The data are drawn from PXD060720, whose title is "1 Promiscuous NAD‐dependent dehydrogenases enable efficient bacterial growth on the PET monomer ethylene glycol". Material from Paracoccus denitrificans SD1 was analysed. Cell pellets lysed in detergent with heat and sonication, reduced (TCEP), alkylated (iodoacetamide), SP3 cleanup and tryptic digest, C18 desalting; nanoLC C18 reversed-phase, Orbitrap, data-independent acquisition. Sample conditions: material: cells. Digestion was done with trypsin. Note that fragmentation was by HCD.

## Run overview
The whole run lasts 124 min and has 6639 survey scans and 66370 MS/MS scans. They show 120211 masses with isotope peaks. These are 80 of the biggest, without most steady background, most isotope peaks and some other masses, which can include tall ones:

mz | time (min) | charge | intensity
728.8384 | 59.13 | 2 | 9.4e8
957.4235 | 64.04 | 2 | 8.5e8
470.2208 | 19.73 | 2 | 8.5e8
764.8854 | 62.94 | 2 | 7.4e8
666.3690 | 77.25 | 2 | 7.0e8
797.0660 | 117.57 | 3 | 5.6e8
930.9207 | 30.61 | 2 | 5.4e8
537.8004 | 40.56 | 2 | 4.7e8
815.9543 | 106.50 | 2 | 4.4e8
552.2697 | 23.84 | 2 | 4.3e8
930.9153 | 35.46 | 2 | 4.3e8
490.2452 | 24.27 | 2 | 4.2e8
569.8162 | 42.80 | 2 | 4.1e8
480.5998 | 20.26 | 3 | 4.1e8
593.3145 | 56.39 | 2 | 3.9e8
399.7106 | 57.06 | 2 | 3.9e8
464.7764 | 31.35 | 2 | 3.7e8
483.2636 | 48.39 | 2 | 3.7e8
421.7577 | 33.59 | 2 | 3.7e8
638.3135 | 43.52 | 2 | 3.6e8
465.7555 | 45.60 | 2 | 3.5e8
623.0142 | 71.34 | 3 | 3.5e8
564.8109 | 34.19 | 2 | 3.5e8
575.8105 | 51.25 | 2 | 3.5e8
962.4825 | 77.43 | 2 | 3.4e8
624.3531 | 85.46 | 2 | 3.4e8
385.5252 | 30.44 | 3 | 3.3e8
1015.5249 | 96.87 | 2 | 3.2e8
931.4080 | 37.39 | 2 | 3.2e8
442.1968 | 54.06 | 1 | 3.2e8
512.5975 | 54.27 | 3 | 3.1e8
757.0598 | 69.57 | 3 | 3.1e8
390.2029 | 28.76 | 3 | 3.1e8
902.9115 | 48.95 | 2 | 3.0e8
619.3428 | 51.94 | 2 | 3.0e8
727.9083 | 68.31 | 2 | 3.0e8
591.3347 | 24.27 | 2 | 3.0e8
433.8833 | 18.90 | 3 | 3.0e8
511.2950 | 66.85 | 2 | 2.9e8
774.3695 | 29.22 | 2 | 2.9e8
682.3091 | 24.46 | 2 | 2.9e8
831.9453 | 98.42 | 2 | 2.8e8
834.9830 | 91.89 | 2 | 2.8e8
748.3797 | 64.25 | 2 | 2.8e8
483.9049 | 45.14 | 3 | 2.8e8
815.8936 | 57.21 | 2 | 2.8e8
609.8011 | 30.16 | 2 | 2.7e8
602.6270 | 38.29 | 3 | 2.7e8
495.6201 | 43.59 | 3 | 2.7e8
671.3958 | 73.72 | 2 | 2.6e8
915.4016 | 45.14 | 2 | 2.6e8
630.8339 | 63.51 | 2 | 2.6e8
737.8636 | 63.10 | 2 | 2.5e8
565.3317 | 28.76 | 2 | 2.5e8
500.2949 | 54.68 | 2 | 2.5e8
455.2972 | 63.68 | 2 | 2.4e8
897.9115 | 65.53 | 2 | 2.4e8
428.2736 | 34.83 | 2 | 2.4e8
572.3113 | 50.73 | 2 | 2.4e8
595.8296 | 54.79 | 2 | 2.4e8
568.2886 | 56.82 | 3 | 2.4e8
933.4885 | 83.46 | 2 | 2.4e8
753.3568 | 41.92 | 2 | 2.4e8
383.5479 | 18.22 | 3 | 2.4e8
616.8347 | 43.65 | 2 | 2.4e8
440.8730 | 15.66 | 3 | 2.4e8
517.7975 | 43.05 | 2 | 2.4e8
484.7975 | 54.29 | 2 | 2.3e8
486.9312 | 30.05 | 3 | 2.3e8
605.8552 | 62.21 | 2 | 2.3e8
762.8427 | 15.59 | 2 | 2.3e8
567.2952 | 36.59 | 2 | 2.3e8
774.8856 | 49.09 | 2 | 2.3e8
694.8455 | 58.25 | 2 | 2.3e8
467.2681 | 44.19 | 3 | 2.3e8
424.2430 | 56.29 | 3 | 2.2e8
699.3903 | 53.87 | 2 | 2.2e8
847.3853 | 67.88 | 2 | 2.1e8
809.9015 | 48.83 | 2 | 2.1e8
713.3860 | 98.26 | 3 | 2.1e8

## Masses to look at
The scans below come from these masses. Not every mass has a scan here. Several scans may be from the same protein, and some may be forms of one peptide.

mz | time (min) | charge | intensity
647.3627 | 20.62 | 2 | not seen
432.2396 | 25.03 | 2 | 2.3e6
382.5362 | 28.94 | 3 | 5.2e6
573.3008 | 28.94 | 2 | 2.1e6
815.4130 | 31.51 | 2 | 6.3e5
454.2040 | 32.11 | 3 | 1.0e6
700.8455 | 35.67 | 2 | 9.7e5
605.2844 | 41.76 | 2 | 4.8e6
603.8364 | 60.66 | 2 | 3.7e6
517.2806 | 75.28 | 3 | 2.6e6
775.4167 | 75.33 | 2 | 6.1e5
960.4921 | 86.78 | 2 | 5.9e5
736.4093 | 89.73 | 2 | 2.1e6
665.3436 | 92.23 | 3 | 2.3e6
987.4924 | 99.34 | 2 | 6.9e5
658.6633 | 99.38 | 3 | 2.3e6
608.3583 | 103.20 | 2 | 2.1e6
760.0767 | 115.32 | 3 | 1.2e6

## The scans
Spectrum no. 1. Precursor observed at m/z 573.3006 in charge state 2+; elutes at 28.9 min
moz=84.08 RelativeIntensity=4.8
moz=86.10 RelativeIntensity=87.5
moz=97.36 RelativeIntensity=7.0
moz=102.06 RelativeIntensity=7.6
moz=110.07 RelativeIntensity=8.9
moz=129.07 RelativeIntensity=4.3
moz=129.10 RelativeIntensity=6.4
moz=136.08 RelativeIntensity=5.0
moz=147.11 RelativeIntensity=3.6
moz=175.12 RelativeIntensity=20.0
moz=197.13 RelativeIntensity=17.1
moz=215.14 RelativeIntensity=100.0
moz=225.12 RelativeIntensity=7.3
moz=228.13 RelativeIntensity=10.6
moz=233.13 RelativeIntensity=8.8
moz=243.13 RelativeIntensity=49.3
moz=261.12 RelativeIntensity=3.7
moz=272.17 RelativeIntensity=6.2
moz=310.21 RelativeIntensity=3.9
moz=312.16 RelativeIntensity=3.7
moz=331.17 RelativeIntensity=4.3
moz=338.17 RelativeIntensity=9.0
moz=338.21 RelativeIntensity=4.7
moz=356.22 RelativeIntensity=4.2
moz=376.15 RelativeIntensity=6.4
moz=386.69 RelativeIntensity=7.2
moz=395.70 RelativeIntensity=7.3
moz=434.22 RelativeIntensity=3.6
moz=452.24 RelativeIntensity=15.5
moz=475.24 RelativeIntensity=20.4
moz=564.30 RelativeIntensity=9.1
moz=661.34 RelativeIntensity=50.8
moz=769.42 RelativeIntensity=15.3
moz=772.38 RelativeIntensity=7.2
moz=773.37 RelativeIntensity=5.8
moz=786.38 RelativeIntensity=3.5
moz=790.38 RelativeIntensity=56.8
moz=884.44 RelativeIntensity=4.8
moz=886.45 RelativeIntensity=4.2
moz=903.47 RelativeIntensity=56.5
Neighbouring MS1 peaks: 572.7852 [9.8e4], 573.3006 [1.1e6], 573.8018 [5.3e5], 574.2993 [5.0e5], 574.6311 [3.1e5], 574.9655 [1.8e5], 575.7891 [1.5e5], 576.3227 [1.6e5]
Peak annotations:
- y1, 175.12
- y3, 475.24
- y5, 661.34
- y5^2, 331.17
- y6, 790.38
- y6^2, 395.70
- y7, 903.47
- y7^2, 452.24
- b2, 243.13
- b3, 356.22
- y6-H2O, 772.38
- y6-H2O^2, 386.69
- y7-NH3, 886.45
- b2-H2O, 225.12
- b3-H2O, 338.21
- a1, 102.06
- a2, 215.14
- parent-H2O^2, 564.30
- immonium L/I, 86.10
- immonium H, 110.07
- immonium Y, 136.08
Shortlist: {"EIIESVHYR": "99%"}

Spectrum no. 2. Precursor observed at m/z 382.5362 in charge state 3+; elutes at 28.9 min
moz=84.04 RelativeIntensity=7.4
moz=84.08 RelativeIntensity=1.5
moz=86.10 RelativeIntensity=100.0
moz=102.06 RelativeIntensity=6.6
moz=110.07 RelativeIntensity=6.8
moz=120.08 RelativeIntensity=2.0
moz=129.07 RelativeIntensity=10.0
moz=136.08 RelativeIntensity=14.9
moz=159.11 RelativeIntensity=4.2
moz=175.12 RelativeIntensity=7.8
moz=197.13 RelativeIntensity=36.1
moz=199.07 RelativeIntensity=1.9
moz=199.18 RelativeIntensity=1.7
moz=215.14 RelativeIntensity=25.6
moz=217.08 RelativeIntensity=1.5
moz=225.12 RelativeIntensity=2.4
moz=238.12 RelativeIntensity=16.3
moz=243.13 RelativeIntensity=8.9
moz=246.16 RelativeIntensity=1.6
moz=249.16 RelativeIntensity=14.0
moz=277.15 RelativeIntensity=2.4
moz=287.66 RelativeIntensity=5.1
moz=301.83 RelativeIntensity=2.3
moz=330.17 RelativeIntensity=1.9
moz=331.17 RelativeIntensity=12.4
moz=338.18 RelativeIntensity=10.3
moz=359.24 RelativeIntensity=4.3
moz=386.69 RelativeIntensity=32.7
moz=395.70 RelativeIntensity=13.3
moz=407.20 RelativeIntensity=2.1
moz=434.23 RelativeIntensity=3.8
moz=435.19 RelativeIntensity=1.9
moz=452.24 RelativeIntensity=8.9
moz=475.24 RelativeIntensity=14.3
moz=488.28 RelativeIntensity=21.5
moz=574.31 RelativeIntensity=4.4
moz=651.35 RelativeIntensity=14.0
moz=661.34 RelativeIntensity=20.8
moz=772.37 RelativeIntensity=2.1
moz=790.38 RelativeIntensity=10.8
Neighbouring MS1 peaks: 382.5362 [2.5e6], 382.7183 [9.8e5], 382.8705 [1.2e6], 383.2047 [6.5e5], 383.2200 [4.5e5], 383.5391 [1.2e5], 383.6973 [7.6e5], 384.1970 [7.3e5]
Same neutral mass as scan 1, in a different charge state and at about the same time. The peaks in common include scan 1's b2, y1, y3, y5, y5^2, y6, y6^2 and y7^2.
Peak annotations:
- y1, 175.12
- y2, 338.18
- y3, 475.24
- y3^2, 238.12
- y4, 574.31
- y4^2, 287.66
- y5, 661.34
- y5^2, 331.17
- y6, 790.38
- y6^2, 395.70
- y7^2, 452.24
- y7^3, 301.83
- b2, 243.13
- y6-H2O, 772.37
- y6-H2O^2, 386.69
- b2-H2O, 225.12
- a1, 102.06
- a2, 215.14
- internal ES-H2O, 199.07
- internal ES, 217.08
- internal IES, 330.17
- immonium E-H2O, 84.04
- immonium L/I, 86.10
- immonium H, 110.07
- immonium Y, 136.08
Shortlist: {"EIIESVHYR": "99%"}

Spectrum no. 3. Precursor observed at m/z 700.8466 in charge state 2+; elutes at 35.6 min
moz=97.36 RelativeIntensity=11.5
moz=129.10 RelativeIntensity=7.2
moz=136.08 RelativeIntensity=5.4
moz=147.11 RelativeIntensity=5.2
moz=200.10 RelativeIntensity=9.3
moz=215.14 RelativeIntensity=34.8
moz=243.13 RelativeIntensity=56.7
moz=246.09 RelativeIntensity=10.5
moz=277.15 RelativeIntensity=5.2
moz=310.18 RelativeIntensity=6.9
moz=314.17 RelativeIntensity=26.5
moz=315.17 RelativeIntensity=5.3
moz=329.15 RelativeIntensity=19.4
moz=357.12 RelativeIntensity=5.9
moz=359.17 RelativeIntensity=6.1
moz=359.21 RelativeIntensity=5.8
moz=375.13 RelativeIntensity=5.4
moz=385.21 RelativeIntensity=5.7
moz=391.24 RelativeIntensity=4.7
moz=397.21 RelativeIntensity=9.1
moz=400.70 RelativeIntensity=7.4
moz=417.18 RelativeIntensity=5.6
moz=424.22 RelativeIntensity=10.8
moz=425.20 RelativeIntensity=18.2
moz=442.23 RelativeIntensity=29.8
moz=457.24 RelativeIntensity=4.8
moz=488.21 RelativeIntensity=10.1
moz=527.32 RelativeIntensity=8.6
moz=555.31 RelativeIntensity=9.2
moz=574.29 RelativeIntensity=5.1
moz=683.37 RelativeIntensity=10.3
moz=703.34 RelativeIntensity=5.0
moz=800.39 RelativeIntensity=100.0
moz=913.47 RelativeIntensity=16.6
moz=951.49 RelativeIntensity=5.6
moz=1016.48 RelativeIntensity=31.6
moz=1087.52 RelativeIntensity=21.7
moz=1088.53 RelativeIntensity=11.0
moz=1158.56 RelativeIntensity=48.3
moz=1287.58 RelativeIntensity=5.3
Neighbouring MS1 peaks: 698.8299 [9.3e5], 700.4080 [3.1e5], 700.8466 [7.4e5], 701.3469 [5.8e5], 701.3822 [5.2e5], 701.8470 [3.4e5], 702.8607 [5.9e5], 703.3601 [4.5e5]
Peak annotations:
- y3, 359.21
- y5, 574.29
- y6, 703.34
- y7, 800.39
- y7^2, 400.70
- y8, 913.47
- y8^2, 457.24
- y9, 1016.48
- y10, 1087.52
- y11, 1158.56
- b2, 243.13
- b3, 314.17
- b4, 385.21
- b5, 488.21
- a2, 215.14
- internal AAC, 246.09
- internal EAAC, 375.13
Shortlist: {"IEAACLPENTPSR": "90%"}

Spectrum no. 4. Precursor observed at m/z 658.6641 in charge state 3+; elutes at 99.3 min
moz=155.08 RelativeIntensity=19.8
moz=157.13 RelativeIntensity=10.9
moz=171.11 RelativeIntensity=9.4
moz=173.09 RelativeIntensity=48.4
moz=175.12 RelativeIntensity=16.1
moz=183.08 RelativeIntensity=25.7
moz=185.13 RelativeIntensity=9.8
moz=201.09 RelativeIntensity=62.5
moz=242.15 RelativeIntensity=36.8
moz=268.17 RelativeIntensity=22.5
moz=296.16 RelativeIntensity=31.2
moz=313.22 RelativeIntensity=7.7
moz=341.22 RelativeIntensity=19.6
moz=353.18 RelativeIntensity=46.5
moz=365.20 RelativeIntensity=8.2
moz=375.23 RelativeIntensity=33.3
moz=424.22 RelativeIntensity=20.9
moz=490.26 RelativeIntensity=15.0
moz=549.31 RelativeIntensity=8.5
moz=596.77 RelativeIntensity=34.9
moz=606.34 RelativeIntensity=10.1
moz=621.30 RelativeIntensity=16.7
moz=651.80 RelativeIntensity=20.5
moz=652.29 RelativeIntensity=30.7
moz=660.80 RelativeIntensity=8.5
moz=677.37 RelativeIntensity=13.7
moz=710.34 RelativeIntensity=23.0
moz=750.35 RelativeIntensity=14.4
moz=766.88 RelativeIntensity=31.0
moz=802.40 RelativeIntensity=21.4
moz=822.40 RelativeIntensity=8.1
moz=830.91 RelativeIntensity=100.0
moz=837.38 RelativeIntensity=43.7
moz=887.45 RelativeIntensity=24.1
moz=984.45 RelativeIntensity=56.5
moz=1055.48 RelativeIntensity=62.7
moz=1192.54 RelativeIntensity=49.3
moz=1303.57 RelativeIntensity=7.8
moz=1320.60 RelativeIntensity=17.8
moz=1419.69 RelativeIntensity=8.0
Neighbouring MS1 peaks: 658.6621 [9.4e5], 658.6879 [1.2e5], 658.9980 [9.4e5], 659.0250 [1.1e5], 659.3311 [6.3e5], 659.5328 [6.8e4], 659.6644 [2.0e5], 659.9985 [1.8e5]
Peak annotations:
- y1, 175.12
- y3, 375.23
- y4, 490.26
- y5, 621.30
- y6, 750.35
- y7, 837.38
- y8, 984.45
- y9, 1055.48
- y10, 1192.54
- y10^2, 596.77
- y11, 1320.60
- y11^2, 660.80
- y12^2, 710.34
- y13^2, 766.88
- y14^2, 802.40
- y15^2, 830.91
- y16^2, 887.45
- b2, 201.09
- y11-NH3, 1303.57
- y11-H2O^2, 651.80
- y11-NH3^2, 652.29
- y15-NH3^2, 822.40
- b2-H2O, 183.08
- b3-H2O, 296.16
- b4-H2O, 353.18
- b5-H2O, 424.22
- a2, 173.09
- internal AI-CO, 157.13
- internal IG, 171.11
- internal AI, 185.13
- internal AIG, 242.15
- internal LVQ, 341.22
- internal VQH, 365.20
Shortlist: {"EAIGALVQHAFSEMDLSR": "99%"}

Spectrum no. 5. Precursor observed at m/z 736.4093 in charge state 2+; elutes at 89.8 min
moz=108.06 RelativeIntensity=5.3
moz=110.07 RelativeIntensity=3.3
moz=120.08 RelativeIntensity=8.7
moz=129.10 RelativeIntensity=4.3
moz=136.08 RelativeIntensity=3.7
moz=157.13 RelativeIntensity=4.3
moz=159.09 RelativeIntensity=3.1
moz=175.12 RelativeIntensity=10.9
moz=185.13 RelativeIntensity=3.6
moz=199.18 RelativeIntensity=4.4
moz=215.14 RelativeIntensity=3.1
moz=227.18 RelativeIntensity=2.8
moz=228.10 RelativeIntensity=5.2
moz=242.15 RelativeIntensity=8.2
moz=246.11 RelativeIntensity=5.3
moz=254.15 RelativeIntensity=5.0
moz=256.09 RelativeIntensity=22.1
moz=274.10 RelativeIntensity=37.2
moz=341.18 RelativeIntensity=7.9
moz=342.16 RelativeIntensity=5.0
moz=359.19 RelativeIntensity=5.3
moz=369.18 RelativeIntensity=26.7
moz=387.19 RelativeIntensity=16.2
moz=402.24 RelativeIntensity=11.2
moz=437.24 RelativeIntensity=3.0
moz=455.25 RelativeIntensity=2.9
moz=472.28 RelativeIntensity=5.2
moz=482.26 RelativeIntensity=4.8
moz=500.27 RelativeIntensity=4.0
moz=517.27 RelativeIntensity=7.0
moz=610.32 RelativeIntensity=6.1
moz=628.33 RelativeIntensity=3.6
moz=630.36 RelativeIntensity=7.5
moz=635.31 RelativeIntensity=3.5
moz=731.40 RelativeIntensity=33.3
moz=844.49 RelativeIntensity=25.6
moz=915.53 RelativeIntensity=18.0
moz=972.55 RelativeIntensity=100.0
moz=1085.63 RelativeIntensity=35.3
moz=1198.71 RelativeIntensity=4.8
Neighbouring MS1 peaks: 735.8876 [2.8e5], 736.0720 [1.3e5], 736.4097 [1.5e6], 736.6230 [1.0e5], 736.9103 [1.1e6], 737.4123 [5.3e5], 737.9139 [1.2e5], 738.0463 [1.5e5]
Peak annotations:
- y1, 175.12
- y3, 402.24
- y4, 517.27
- y5, 630.36
- y6, 731.40
- y7, 844.49
- y8, 915.53
- y9, 972.55
- y10, 1085.63
- y11, 1198.71
- b3, 274.10
- b4, 387.19
- b5, 500.27
- b7, 628.33
- b3-H2O, 256.09
- b4-H2O, 369.18
- b5-H2O, 482.26
- b7-H2O, 610.32
- a3, 246.11
- a4, 359.19
- internal AI-CO, 157.13
- internal AI, 185.13
- internal LL-CO, 199.18
- internal TL, 215.14
- internal LL, 227.18
- internal LGA, 242.15
Shortlist: {"DGTLLGAITLDNIR": "99%"}

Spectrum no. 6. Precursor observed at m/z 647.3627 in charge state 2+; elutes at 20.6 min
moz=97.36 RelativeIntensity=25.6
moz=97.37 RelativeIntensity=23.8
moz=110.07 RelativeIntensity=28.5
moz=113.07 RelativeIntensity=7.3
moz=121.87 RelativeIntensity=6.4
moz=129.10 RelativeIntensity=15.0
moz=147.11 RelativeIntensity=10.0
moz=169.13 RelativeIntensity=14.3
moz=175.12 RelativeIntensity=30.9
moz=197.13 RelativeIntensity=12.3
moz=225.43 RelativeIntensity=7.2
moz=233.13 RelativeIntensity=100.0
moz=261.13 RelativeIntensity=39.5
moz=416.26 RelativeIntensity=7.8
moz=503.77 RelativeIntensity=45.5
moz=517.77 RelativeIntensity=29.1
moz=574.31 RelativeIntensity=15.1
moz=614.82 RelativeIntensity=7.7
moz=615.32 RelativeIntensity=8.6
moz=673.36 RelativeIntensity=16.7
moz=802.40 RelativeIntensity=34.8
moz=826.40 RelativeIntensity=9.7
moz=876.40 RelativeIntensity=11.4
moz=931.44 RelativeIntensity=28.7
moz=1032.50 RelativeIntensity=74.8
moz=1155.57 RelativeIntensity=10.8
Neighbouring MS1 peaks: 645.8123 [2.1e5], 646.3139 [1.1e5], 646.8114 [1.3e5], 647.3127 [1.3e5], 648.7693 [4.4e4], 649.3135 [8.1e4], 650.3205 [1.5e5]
Peak annotations: no assignments
Shortlist: unassigned

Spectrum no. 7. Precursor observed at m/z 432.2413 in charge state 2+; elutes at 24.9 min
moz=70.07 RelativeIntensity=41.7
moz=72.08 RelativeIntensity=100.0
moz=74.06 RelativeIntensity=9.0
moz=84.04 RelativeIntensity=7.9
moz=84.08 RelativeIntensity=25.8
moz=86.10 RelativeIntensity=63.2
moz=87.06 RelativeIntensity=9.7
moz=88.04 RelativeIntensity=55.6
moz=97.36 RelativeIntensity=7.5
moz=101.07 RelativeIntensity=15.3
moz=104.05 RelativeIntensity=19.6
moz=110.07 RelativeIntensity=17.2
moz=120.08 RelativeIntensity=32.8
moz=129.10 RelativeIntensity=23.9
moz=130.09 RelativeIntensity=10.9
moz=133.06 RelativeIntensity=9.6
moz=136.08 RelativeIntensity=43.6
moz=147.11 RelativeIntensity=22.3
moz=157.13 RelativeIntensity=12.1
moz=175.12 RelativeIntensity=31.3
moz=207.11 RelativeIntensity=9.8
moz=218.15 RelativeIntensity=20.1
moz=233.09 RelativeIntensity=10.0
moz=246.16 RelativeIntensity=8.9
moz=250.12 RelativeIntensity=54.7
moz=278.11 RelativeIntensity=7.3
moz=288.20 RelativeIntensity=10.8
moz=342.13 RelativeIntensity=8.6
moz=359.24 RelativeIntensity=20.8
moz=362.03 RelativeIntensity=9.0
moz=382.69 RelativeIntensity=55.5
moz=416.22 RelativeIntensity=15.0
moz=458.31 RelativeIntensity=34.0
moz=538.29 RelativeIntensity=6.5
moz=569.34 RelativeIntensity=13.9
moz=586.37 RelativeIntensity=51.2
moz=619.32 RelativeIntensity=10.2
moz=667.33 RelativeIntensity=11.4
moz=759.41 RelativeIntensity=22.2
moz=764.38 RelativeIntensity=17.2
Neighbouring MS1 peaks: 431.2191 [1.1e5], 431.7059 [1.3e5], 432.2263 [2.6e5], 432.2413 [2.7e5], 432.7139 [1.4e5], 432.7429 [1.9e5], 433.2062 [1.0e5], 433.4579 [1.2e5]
Peak annotations:
- y1, 175.12
- y2, 246.16
- y3, 359.24
- y4, 458.31
- y5, 586.37
- b2, 278.11
- y5-NH3, 569.34
- a1, 87.06
- a2, 250.12
- immonium V, 72.08
- immonium Q-NH3, 84.04
- immonium L/I, 86.10
- immonium Q, 101.07
- immonium Y, 136.08
Shortlist: {"NYQVLAR": "99%"}

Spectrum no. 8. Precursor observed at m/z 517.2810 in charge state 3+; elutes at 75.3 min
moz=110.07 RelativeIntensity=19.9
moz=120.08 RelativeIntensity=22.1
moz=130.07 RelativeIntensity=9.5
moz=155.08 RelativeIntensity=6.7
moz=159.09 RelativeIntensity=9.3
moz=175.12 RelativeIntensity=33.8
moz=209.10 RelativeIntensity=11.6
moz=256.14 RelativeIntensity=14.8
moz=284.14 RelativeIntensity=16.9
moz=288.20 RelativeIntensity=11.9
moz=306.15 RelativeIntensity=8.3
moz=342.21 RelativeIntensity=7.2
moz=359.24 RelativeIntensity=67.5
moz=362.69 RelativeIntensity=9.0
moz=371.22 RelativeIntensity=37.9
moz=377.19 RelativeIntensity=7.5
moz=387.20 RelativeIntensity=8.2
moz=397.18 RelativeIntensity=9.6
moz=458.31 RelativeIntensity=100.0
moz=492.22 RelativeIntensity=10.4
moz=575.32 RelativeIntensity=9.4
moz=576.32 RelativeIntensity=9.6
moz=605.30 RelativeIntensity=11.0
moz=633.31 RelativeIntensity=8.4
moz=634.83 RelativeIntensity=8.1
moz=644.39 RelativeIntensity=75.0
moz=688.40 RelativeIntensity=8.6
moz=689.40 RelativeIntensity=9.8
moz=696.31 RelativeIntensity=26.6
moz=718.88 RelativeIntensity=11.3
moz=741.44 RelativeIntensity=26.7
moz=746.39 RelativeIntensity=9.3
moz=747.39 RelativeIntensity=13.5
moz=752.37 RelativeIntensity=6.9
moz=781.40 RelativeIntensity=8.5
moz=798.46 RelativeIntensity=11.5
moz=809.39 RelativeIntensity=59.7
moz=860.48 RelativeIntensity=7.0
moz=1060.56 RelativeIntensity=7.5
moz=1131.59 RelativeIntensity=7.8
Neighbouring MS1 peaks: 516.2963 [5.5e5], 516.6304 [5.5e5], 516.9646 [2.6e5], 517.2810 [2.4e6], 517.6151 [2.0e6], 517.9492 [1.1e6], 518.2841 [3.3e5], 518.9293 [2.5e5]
Peak annotations:
- y1, 175.12
- y2, 288.20
- y3, 359.24
- y4, 458.31
- y5, 644.39
- y6, 741.44
- y6^2, 371.22
- y7, 798.46
- y9, 1060.56
- y10, 1131.59
- y11^2, 634.83
- y13^2, 718.88
- b6, 605.30
- b7, 752.37
- b8, 809.39
- y3-NH3, 342.21
- a8, 781.40
- internal GP, 155.08
- internal AH, 209.10
- internal PW-CO, 256.14
- internal PW, 284.14
- internal PAH, 306.15
- internal PAHA, 377.19
- internal PAHAD, 492.22
- immonium H, 110.07
- immonium F, 120.08
- immonium W, 159.09
Shortlist: {"LPAHADFGPWVALR": "99%"}
Probably co-isolated: KPYSVILLDEIEK, 3+, precursor 516.30. Ions: b5 575.32, y5 633.31, b6 688.40, y6 746.39

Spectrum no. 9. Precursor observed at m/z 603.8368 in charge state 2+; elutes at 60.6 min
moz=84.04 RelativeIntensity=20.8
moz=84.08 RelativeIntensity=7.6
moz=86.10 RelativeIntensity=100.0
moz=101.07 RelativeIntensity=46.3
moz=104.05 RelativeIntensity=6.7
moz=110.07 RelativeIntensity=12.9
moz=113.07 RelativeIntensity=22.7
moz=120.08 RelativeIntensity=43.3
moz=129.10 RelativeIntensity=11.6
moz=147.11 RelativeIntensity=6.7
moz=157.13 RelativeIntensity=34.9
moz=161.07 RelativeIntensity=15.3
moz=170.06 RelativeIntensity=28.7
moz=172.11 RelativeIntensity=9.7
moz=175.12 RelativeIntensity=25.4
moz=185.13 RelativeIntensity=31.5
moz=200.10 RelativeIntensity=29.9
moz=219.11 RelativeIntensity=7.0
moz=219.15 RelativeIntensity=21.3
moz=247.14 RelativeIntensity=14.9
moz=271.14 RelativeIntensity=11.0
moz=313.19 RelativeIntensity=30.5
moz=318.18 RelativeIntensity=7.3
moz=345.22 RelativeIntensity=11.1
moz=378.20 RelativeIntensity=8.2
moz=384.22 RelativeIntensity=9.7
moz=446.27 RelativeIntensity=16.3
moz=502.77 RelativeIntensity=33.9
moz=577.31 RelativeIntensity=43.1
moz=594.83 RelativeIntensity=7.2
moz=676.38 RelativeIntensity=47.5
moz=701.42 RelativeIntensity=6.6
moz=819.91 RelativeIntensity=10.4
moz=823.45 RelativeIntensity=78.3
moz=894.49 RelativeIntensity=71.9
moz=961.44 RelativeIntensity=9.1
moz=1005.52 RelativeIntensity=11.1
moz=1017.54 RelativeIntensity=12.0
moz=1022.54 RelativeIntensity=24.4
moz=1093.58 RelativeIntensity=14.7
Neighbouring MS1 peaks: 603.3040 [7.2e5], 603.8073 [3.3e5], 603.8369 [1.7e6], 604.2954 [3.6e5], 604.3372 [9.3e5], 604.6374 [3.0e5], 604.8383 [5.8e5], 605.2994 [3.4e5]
Peak annotations:
- y1, 175.12
- y3, 345.22
- y4, 446.27
- y5, 577.31
- y6, 676.38
- y7, 823.45
- y8, 894.49
- y9, 1022.54
- y10, 1093.58
- b2, 185.13
- b3, 313.19
- b4, 384.22
- y9-NH3, 1005.52
- y9-H2O^2, 502.77
- a2, 157.13
- parent-H2O^2, 594.83
- internal AQ-CO, 172.11
- internal AQ, 200.10
- internal AF, 219.11
- internal FV-CO, 219.15
- internal FV, 247.14
- internal AQA, 271.14
- internal AFV, 318.18
- immonium Q-NH3, 84.04
- immonium L/I, 86.10
- immonium Q, 101.07
- immonium M, 104.05
- immonium F, 120.08
Shortlist: {"IAQAFVMTGIR": "99%"}

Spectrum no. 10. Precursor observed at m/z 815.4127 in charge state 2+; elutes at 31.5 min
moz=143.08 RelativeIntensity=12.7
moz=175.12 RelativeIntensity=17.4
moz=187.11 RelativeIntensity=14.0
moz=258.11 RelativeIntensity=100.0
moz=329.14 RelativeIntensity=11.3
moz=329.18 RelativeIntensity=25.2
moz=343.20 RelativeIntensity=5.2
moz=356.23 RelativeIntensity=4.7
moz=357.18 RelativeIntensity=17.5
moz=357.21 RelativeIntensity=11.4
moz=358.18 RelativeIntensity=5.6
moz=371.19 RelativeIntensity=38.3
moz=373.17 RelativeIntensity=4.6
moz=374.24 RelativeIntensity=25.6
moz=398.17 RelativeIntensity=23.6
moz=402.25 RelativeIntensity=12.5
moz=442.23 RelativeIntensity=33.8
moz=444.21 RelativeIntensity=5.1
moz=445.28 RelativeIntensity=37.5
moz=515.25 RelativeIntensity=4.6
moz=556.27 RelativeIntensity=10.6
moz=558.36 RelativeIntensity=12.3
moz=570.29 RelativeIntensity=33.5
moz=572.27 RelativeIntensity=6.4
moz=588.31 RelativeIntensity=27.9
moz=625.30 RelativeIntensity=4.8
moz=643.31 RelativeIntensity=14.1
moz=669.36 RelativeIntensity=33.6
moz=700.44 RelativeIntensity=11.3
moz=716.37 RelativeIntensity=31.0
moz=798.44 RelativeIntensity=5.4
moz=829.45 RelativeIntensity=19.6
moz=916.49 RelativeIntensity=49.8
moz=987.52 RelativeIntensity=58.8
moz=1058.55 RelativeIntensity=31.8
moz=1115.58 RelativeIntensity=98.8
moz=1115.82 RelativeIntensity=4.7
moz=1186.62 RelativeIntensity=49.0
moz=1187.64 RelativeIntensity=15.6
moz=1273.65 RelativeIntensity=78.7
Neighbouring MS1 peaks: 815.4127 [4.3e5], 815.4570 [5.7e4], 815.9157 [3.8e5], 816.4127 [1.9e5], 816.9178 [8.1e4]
Peak annotations:
- y1, 175.12
- y3, 402.25
- y5, 588.31
- y6, 716.37
- y7, 829.45
- y8, 916.49
- y9, 987.52
- y10, 1058.55
- y11, 1115.58
- y12, 1186.62
- y13, 1273.65
- b2, 143.08
- b3, 258.11
- b4, 357.18
- b5, 444.21
- b6, 515.25
- b7, 572.27
- b8, 643.31
- b8-H2O, 625.30
- a4, 329.18
- internal VS, 187.11
- internal AASL, 343.20
- internal ADVS, 373.17
Shortlist: {"AADVSAGAASLQGEQVR": "99%"}

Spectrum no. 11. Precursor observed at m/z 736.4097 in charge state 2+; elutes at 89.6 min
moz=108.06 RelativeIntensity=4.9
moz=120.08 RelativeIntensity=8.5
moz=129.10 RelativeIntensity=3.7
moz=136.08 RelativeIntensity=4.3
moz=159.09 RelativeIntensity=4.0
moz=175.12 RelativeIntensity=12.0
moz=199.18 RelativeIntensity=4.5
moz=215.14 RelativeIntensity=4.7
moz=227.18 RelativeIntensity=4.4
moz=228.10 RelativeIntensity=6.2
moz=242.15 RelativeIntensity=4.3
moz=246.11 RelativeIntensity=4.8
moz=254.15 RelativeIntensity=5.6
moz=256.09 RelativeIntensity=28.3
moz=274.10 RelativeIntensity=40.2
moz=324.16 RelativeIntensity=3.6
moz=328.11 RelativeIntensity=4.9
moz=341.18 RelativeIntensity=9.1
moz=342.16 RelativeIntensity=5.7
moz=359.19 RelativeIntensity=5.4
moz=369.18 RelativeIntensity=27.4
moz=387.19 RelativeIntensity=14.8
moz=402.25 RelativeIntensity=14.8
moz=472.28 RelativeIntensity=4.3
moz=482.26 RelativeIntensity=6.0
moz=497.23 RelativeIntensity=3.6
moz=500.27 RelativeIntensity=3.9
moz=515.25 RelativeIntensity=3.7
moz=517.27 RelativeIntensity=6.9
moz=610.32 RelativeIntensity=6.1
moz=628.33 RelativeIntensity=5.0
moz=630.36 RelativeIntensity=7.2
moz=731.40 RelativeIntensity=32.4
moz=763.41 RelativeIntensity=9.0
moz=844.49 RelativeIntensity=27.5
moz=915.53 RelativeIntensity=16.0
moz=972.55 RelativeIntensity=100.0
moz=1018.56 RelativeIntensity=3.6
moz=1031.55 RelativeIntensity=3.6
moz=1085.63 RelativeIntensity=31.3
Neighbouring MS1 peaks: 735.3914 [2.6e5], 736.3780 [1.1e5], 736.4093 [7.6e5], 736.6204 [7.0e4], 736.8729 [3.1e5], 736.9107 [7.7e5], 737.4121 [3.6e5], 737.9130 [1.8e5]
The same precursor as scan 5 and at about the same time. Recurring here: scan 5's y3, y4, y5, y6, y7, y8, y9 and y10.
Peak annotations:
- y1, 175.12
- y3, 402.25
- y4, 517.27
- y5, 630.36
- y6, 731.40
- y7, 844.49
- y8, 915.53
- y9, 972.55
- y10, 1085.63
- b3, 274.10
- b4, 387.19
- b5, 500.27
- b7, 628.33
- b3-H2O, 256.09
- b4-H2O, 369.18
- b5-H2O, 482.26
- b7-H2O, 610.32
- a3, 246.11
- a4, 359.19
- a5, 472.28
- internal LL-CO, 199.18
- internal TL, 215.14
- internal LL, 227.18
- internal LGA, 242.15
Shortlist: {"DGTLLGAITLDNIR": "99%"}

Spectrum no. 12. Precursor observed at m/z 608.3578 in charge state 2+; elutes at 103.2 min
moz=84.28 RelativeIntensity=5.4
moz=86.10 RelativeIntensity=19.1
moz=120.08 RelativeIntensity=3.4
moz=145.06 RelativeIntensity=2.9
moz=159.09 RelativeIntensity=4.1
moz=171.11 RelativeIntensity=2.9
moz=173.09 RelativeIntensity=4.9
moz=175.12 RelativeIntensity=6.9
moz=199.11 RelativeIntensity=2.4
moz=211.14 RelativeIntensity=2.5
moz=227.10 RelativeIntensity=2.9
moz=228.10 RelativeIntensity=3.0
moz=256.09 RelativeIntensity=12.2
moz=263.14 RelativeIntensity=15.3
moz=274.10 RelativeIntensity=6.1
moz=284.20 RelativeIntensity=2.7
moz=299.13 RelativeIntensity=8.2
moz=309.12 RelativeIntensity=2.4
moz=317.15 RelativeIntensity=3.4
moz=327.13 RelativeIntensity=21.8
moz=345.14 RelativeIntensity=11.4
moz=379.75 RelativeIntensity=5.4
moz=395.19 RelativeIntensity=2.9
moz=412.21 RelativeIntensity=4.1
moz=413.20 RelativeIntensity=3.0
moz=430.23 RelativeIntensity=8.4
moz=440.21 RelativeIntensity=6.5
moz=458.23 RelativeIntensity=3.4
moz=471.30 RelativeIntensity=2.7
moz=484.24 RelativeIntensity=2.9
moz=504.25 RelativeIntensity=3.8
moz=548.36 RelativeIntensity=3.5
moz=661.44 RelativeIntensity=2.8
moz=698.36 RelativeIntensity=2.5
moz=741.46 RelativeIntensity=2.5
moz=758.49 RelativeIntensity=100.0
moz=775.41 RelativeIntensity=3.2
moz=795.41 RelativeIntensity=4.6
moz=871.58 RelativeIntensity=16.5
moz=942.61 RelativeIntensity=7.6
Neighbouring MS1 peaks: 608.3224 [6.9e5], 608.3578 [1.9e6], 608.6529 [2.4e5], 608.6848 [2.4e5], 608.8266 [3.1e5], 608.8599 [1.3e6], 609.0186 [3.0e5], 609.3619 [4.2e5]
Peak annotations:
- y1, 175.12
- y4, 548.36
- y5, 661.44
- y6, 758.49
- y6^2, 379.75
- y7, 871.58
- y8, 942.61
- b3, 274.10
- b4, 345.14
- b5, 458.23
- y6-NH3, 741.46
- b3-H2O, 256.09
- b4-H2O, 327.13
- b5-H2O, 440.21
- a2, 145.06
- a4, 317.15
- a5, 430.23
- internal TA, 173.09
- internal LP, 211.14
- internal LPLF, 471.30
- immonium L/I, 86.10
- immonium F, 120.08
Shortlist: {"N[Deamidated]GTALPLFLIR": "98%"}

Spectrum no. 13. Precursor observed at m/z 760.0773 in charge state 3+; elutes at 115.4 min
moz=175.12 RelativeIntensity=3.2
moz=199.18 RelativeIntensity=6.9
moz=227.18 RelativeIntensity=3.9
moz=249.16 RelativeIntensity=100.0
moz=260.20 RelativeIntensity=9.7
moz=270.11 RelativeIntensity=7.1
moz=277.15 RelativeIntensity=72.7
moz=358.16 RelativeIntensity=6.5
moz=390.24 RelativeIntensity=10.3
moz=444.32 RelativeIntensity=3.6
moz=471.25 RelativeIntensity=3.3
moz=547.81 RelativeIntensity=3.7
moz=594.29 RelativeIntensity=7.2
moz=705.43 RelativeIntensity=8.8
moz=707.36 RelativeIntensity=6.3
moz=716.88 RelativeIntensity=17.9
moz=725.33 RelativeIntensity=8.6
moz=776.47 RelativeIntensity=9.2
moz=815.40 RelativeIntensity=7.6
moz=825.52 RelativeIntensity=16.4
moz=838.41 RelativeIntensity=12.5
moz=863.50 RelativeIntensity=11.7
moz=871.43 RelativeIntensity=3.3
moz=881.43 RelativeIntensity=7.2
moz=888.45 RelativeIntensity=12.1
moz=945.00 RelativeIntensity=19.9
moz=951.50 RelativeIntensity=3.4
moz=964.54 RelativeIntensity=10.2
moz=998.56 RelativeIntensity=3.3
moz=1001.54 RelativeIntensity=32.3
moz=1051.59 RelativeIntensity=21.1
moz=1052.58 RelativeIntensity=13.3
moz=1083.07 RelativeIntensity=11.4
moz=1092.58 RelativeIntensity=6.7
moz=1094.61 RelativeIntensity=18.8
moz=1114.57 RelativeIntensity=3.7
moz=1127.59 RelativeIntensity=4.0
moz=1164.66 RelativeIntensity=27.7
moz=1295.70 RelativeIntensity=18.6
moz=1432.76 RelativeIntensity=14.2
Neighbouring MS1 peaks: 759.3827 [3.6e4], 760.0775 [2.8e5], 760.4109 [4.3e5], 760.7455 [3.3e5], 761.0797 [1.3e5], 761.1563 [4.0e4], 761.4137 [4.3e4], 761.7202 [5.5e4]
Peak annotations:
- y2, 260.20
- y4, 444.32
- y6, 705.43
- y7, 776.47
- y8, 863.50
- y9, 964.54
- y10, 1051.59
- y11, 1164.66
- y12, 1295.70
- y13, 1432.76
- y13^2, 716.88
- y16^2, 888.45
- y17^2, 945.00
- y18^2, 1001.54
- y19^2, 1083.07
- b2, 277.15
- b3, 390.24
- b9, 1114.57
- a2, 249.16
- internal II-CO, 199.18
- internal II, 227.18
- internal IDE, 358.16
- internal IIDE, 471.25
Shortlist: {"IYIIDEVHMLSTSAFNALLK": "99%"}

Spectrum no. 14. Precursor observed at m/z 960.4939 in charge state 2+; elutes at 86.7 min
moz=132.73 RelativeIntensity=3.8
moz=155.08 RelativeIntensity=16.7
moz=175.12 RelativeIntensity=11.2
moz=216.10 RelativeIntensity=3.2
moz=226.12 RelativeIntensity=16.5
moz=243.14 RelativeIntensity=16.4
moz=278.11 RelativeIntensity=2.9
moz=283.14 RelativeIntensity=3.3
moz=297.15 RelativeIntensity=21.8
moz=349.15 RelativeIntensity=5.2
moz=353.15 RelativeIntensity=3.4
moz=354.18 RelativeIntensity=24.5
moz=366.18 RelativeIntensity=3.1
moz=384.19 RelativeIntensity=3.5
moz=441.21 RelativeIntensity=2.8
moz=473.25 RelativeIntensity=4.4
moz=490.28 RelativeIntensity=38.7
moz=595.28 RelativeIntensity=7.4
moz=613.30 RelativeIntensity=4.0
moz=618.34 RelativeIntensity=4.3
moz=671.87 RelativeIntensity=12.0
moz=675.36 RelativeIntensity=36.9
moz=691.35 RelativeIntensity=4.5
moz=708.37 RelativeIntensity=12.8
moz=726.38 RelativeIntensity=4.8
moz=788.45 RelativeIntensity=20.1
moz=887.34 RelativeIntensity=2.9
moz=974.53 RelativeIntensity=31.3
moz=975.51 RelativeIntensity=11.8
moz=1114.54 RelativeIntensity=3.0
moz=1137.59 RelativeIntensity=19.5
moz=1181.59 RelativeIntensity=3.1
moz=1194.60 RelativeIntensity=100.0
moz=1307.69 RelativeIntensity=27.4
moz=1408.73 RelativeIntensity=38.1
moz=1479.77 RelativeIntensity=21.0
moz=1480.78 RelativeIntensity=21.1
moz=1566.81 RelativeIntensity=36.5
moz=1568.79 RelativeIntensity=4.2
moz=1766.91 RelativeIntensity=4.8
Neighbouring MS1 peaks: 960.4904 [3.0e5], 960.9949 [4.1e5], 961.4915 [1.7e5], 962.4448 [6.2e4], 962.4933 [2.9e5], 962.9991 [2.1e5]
Peak annotations:
- y1, 175.12
- y4, 490.28
- y5, 618.34
- y6, 675.36
- y7, 788.45
- y8, 974.53
- y9, 1137.59
- y10, 1194.60
- y11, 1307.69
- y12, 1408.73
- y13, 1479.77
- y14, 1566.81
- b2, 155.08
- b3, 226.12
- b4, 354.18
- b5, 441.21
- b7, 613.30
- b8, 726.38
- y4-NH3, 473.25
- b7-H2O, 595.28
- b8-H2O, 708.37
- b11-H2O, 1114.54
- internal QS, 216.10
- internal GQP, 283.14
- internal PAQ, 297.15
- internal PAQS, 384.19
- y13 M+1, 1480.78
Shortlist: {"GPAQSATIGYWIGQPFAR": "99%"}

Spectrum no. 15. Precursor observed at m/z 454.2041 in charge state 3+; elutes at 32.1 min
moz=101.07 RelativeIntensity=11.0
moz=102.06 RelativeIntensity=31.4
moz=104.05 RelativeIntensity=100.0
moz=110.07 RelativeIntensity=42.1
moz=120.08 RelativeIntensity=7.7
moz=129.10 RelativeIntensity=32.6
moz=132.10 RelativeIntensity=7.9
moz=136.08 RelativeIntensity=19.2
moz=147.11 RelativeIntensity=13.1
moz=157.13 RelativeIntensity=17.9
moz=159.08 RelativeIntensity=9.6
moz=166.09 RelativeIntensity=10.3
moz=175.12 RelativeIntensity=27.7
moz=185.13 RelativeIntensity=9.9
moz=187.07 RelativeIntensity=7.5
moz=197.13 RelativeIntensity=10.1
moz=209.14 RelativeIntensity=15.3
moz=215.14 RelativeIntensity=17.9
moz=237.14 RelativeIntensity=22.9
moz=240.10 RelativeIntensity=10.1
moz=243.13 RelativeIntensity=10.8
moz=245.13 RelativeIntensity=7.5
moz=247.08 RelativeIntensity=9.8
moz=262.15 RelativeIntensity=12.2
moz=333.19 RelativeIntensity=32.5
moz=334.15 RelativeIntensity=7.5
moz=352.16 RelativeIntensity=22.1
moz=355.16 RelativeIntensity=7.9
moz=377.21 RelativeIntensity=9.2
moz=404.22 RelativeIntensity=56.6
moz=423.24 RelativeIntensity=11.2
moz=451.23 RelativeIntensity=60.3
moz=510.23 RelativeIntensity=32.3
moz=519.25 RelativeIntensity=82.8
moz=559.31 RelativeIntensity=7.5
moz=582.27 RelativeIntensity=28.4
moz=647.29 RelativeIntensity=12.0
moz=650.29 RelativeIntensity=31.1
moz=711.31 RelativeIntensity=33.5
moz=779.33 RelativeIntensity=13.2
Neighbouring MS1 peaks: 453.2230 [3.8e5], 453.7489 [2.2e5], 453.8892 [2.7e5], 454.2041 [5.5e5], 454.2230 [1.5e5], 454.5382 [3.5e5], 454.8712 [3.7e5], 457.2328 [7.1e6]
Peak annotations:
- y1, 175.12
- y2, 262.15
- y3, 333.19
- y4, 404.22
- y5, 519.25
- y6, 650.29
- y7, 779.33
- b2, 237.14
- b3, 352.16
- b4, 451.23
- b5, 582.27
- b6, 711.31
- y2-NH3, 245.13
- b3-H2O, 334.15
- a2, 209.14
- a4, 423.24
- internal AS, 159.08
- internal DA, 187.07
- internal MD, 247.08
- immonium E, 102.06
- immonium M, 104.05
- immonium H, 110.07
Shortlist: {"HVDVMEMDAASR": "99%"}

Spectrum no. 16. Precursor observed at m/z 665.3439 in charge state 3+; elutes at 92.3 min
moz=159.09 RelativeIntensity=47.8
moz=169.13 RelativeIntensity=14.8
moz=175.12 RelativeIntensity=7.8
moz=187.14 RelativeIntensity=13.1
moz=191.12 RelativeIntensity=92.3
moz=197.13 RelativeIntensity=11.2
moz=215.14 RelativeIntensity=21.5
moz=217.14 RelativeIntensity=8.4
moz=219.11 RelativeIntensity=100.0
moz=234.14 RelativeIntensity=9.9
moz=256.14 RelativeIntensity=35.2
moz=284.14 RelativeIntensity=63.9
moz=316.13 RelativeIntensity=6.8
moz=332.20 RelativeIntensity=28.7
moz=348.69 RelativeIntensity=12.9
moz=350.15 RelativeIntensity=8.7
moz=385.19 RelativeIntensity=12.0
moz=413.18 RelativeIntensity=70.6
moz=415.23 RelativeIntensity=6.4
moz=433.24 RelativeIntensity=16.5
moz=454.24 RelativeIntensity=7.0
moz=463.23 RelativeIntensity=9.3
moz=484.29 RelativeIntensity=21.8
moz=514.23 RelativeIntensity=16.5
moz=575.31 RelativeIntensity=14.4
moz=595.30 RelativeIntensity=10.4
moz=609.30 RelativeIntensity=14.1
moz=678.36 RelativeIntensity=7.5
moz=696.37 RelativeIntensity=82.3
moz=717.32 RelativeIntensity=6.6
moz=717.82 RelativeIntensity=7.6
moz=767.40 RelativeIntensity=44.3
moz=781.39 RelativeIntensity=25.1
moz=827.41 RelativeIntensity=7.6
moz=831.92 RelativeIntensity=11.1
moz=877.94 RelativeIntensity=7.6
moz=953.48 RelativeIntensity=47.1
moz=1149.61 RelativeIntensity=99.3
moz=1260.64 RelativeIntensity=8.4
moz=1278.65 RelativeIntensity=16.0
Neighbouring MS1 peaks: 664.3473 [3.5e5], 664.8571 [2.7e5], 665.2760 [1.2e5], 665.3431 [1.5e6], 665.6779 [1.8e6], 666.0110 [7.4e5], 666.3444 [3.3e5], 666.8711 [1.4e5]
Peak annotations:
- y2, 234.14
- y4, 484.29
- y6, 696.37
- y6^2, 348.69
- y7, 767.40
- y8, 953.48
- y10, 1149.61
- y10^2, 575.31
- y11, 1278.65
- y13^2, 781.39
- y14^2, 831.92
- b2, 219.11
- b3, 332.20
- b4, 433.24
- y6-H2O, 678.36
- y11-H2O, 1260.64
- b4-H2O, 415.23
- b7-H2O, 827.41
- a2, 191.12
- internal PV-CO, 169.13
- internal LT-CO, 187.14
- internal PV, 197.13
- internal LT, 215.14
- internal PW-CO, 256.14
- internal PW, 284.14
- internal WE, 316.13
- internal PDH, 350.15
- internal TPW, 385.19
- internal PWE, 413.18
- internal PVWA, 454.24
- internal PDHL, 463.23
- internal TPWE, 514.23
- internal PWEPV, 609.30
- immonium W, 159.09
Shortlist: {"AFLTPWEPVWAPDHLSK": "99%"}

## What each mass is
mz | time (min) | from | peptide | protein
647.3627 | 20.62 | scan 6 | unknown | -
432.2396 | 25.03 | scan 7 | NYQVLAR | dnaX
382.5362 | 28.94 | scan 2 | EIIESVHYR | dnaX
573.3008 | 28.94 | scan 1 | EIIESVHYR | dnaX
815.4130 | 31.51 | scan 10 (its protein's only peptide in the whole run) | AADVSAGAASLQGEQVR | Lipopolysaccharide export system protein LptC (A1B5A0) (rests on one peptide)
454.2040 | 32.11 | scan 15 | HVDVMEMDAASR | dnaX
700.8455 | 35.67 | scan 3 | IEAACLPENTPSR | GCN5-related N-acetyltransferase (A1BA33)
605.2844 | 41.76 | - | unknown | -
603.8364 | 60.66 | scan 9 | IAQAFVMTGIR | dnaX
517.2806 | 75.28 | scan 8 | LPAHADFGPWVALR | GCN5-related N-acetyltransferase (A1BA33)
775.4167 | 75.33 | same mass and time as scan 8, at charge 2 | LPAHADFGPWVALR | GCN5-related N-acetyltransferase (A1BA33)
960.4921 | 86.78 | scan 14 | GPAQSATIGYWIGQPFAR | GCN5-related N-acetyltransferase (A1BA33)
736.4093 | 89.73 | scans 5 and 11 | DGTLLGAITLDNIR | GCN5-related N-acetyltransferase (A1BA33)
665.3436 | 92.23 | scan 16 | AFLTPWEPVWAPDHLSK | GCN5-related N-acetyltransferase (A1BA33)
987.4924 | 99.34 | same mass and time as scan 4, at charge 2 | EAIGALVQHAFSEMDLSR | GCN5-related N-acetyltransferase (A1BA33)
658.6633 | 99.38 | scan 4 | EAIGALVQHAFSEMDLSR | GCN5-related N-acetyltransferase (A1BA33)
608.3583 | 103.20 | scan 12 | N[Deamidated]GTALPLFLIR | GCN5-related N-acetyltransferase (A1BA33)
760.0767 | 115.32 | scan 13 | IYIIDEVHMLSTSAFNALLK | dnaX

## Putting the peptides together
- Scans 1, 2, 7, 9, 13 and 15: 5 peptides of DNA polymerase III subunit gamma/tau (dnaX, A1B872). These scans cover residues 7-13, 42-52, 97-108, 116-124 and 132-151 of its 592 residues.
- Scans 3, 4, 5, 8, 11, 12, 14 and 16: 7 peptides of GCN5-related N-acetyltransferase (Pden_4313, A1BA33). These scans cover residues 19-32, 37-53, 69-79, 81-94, 96-113 and 119-149 of its 193 residues.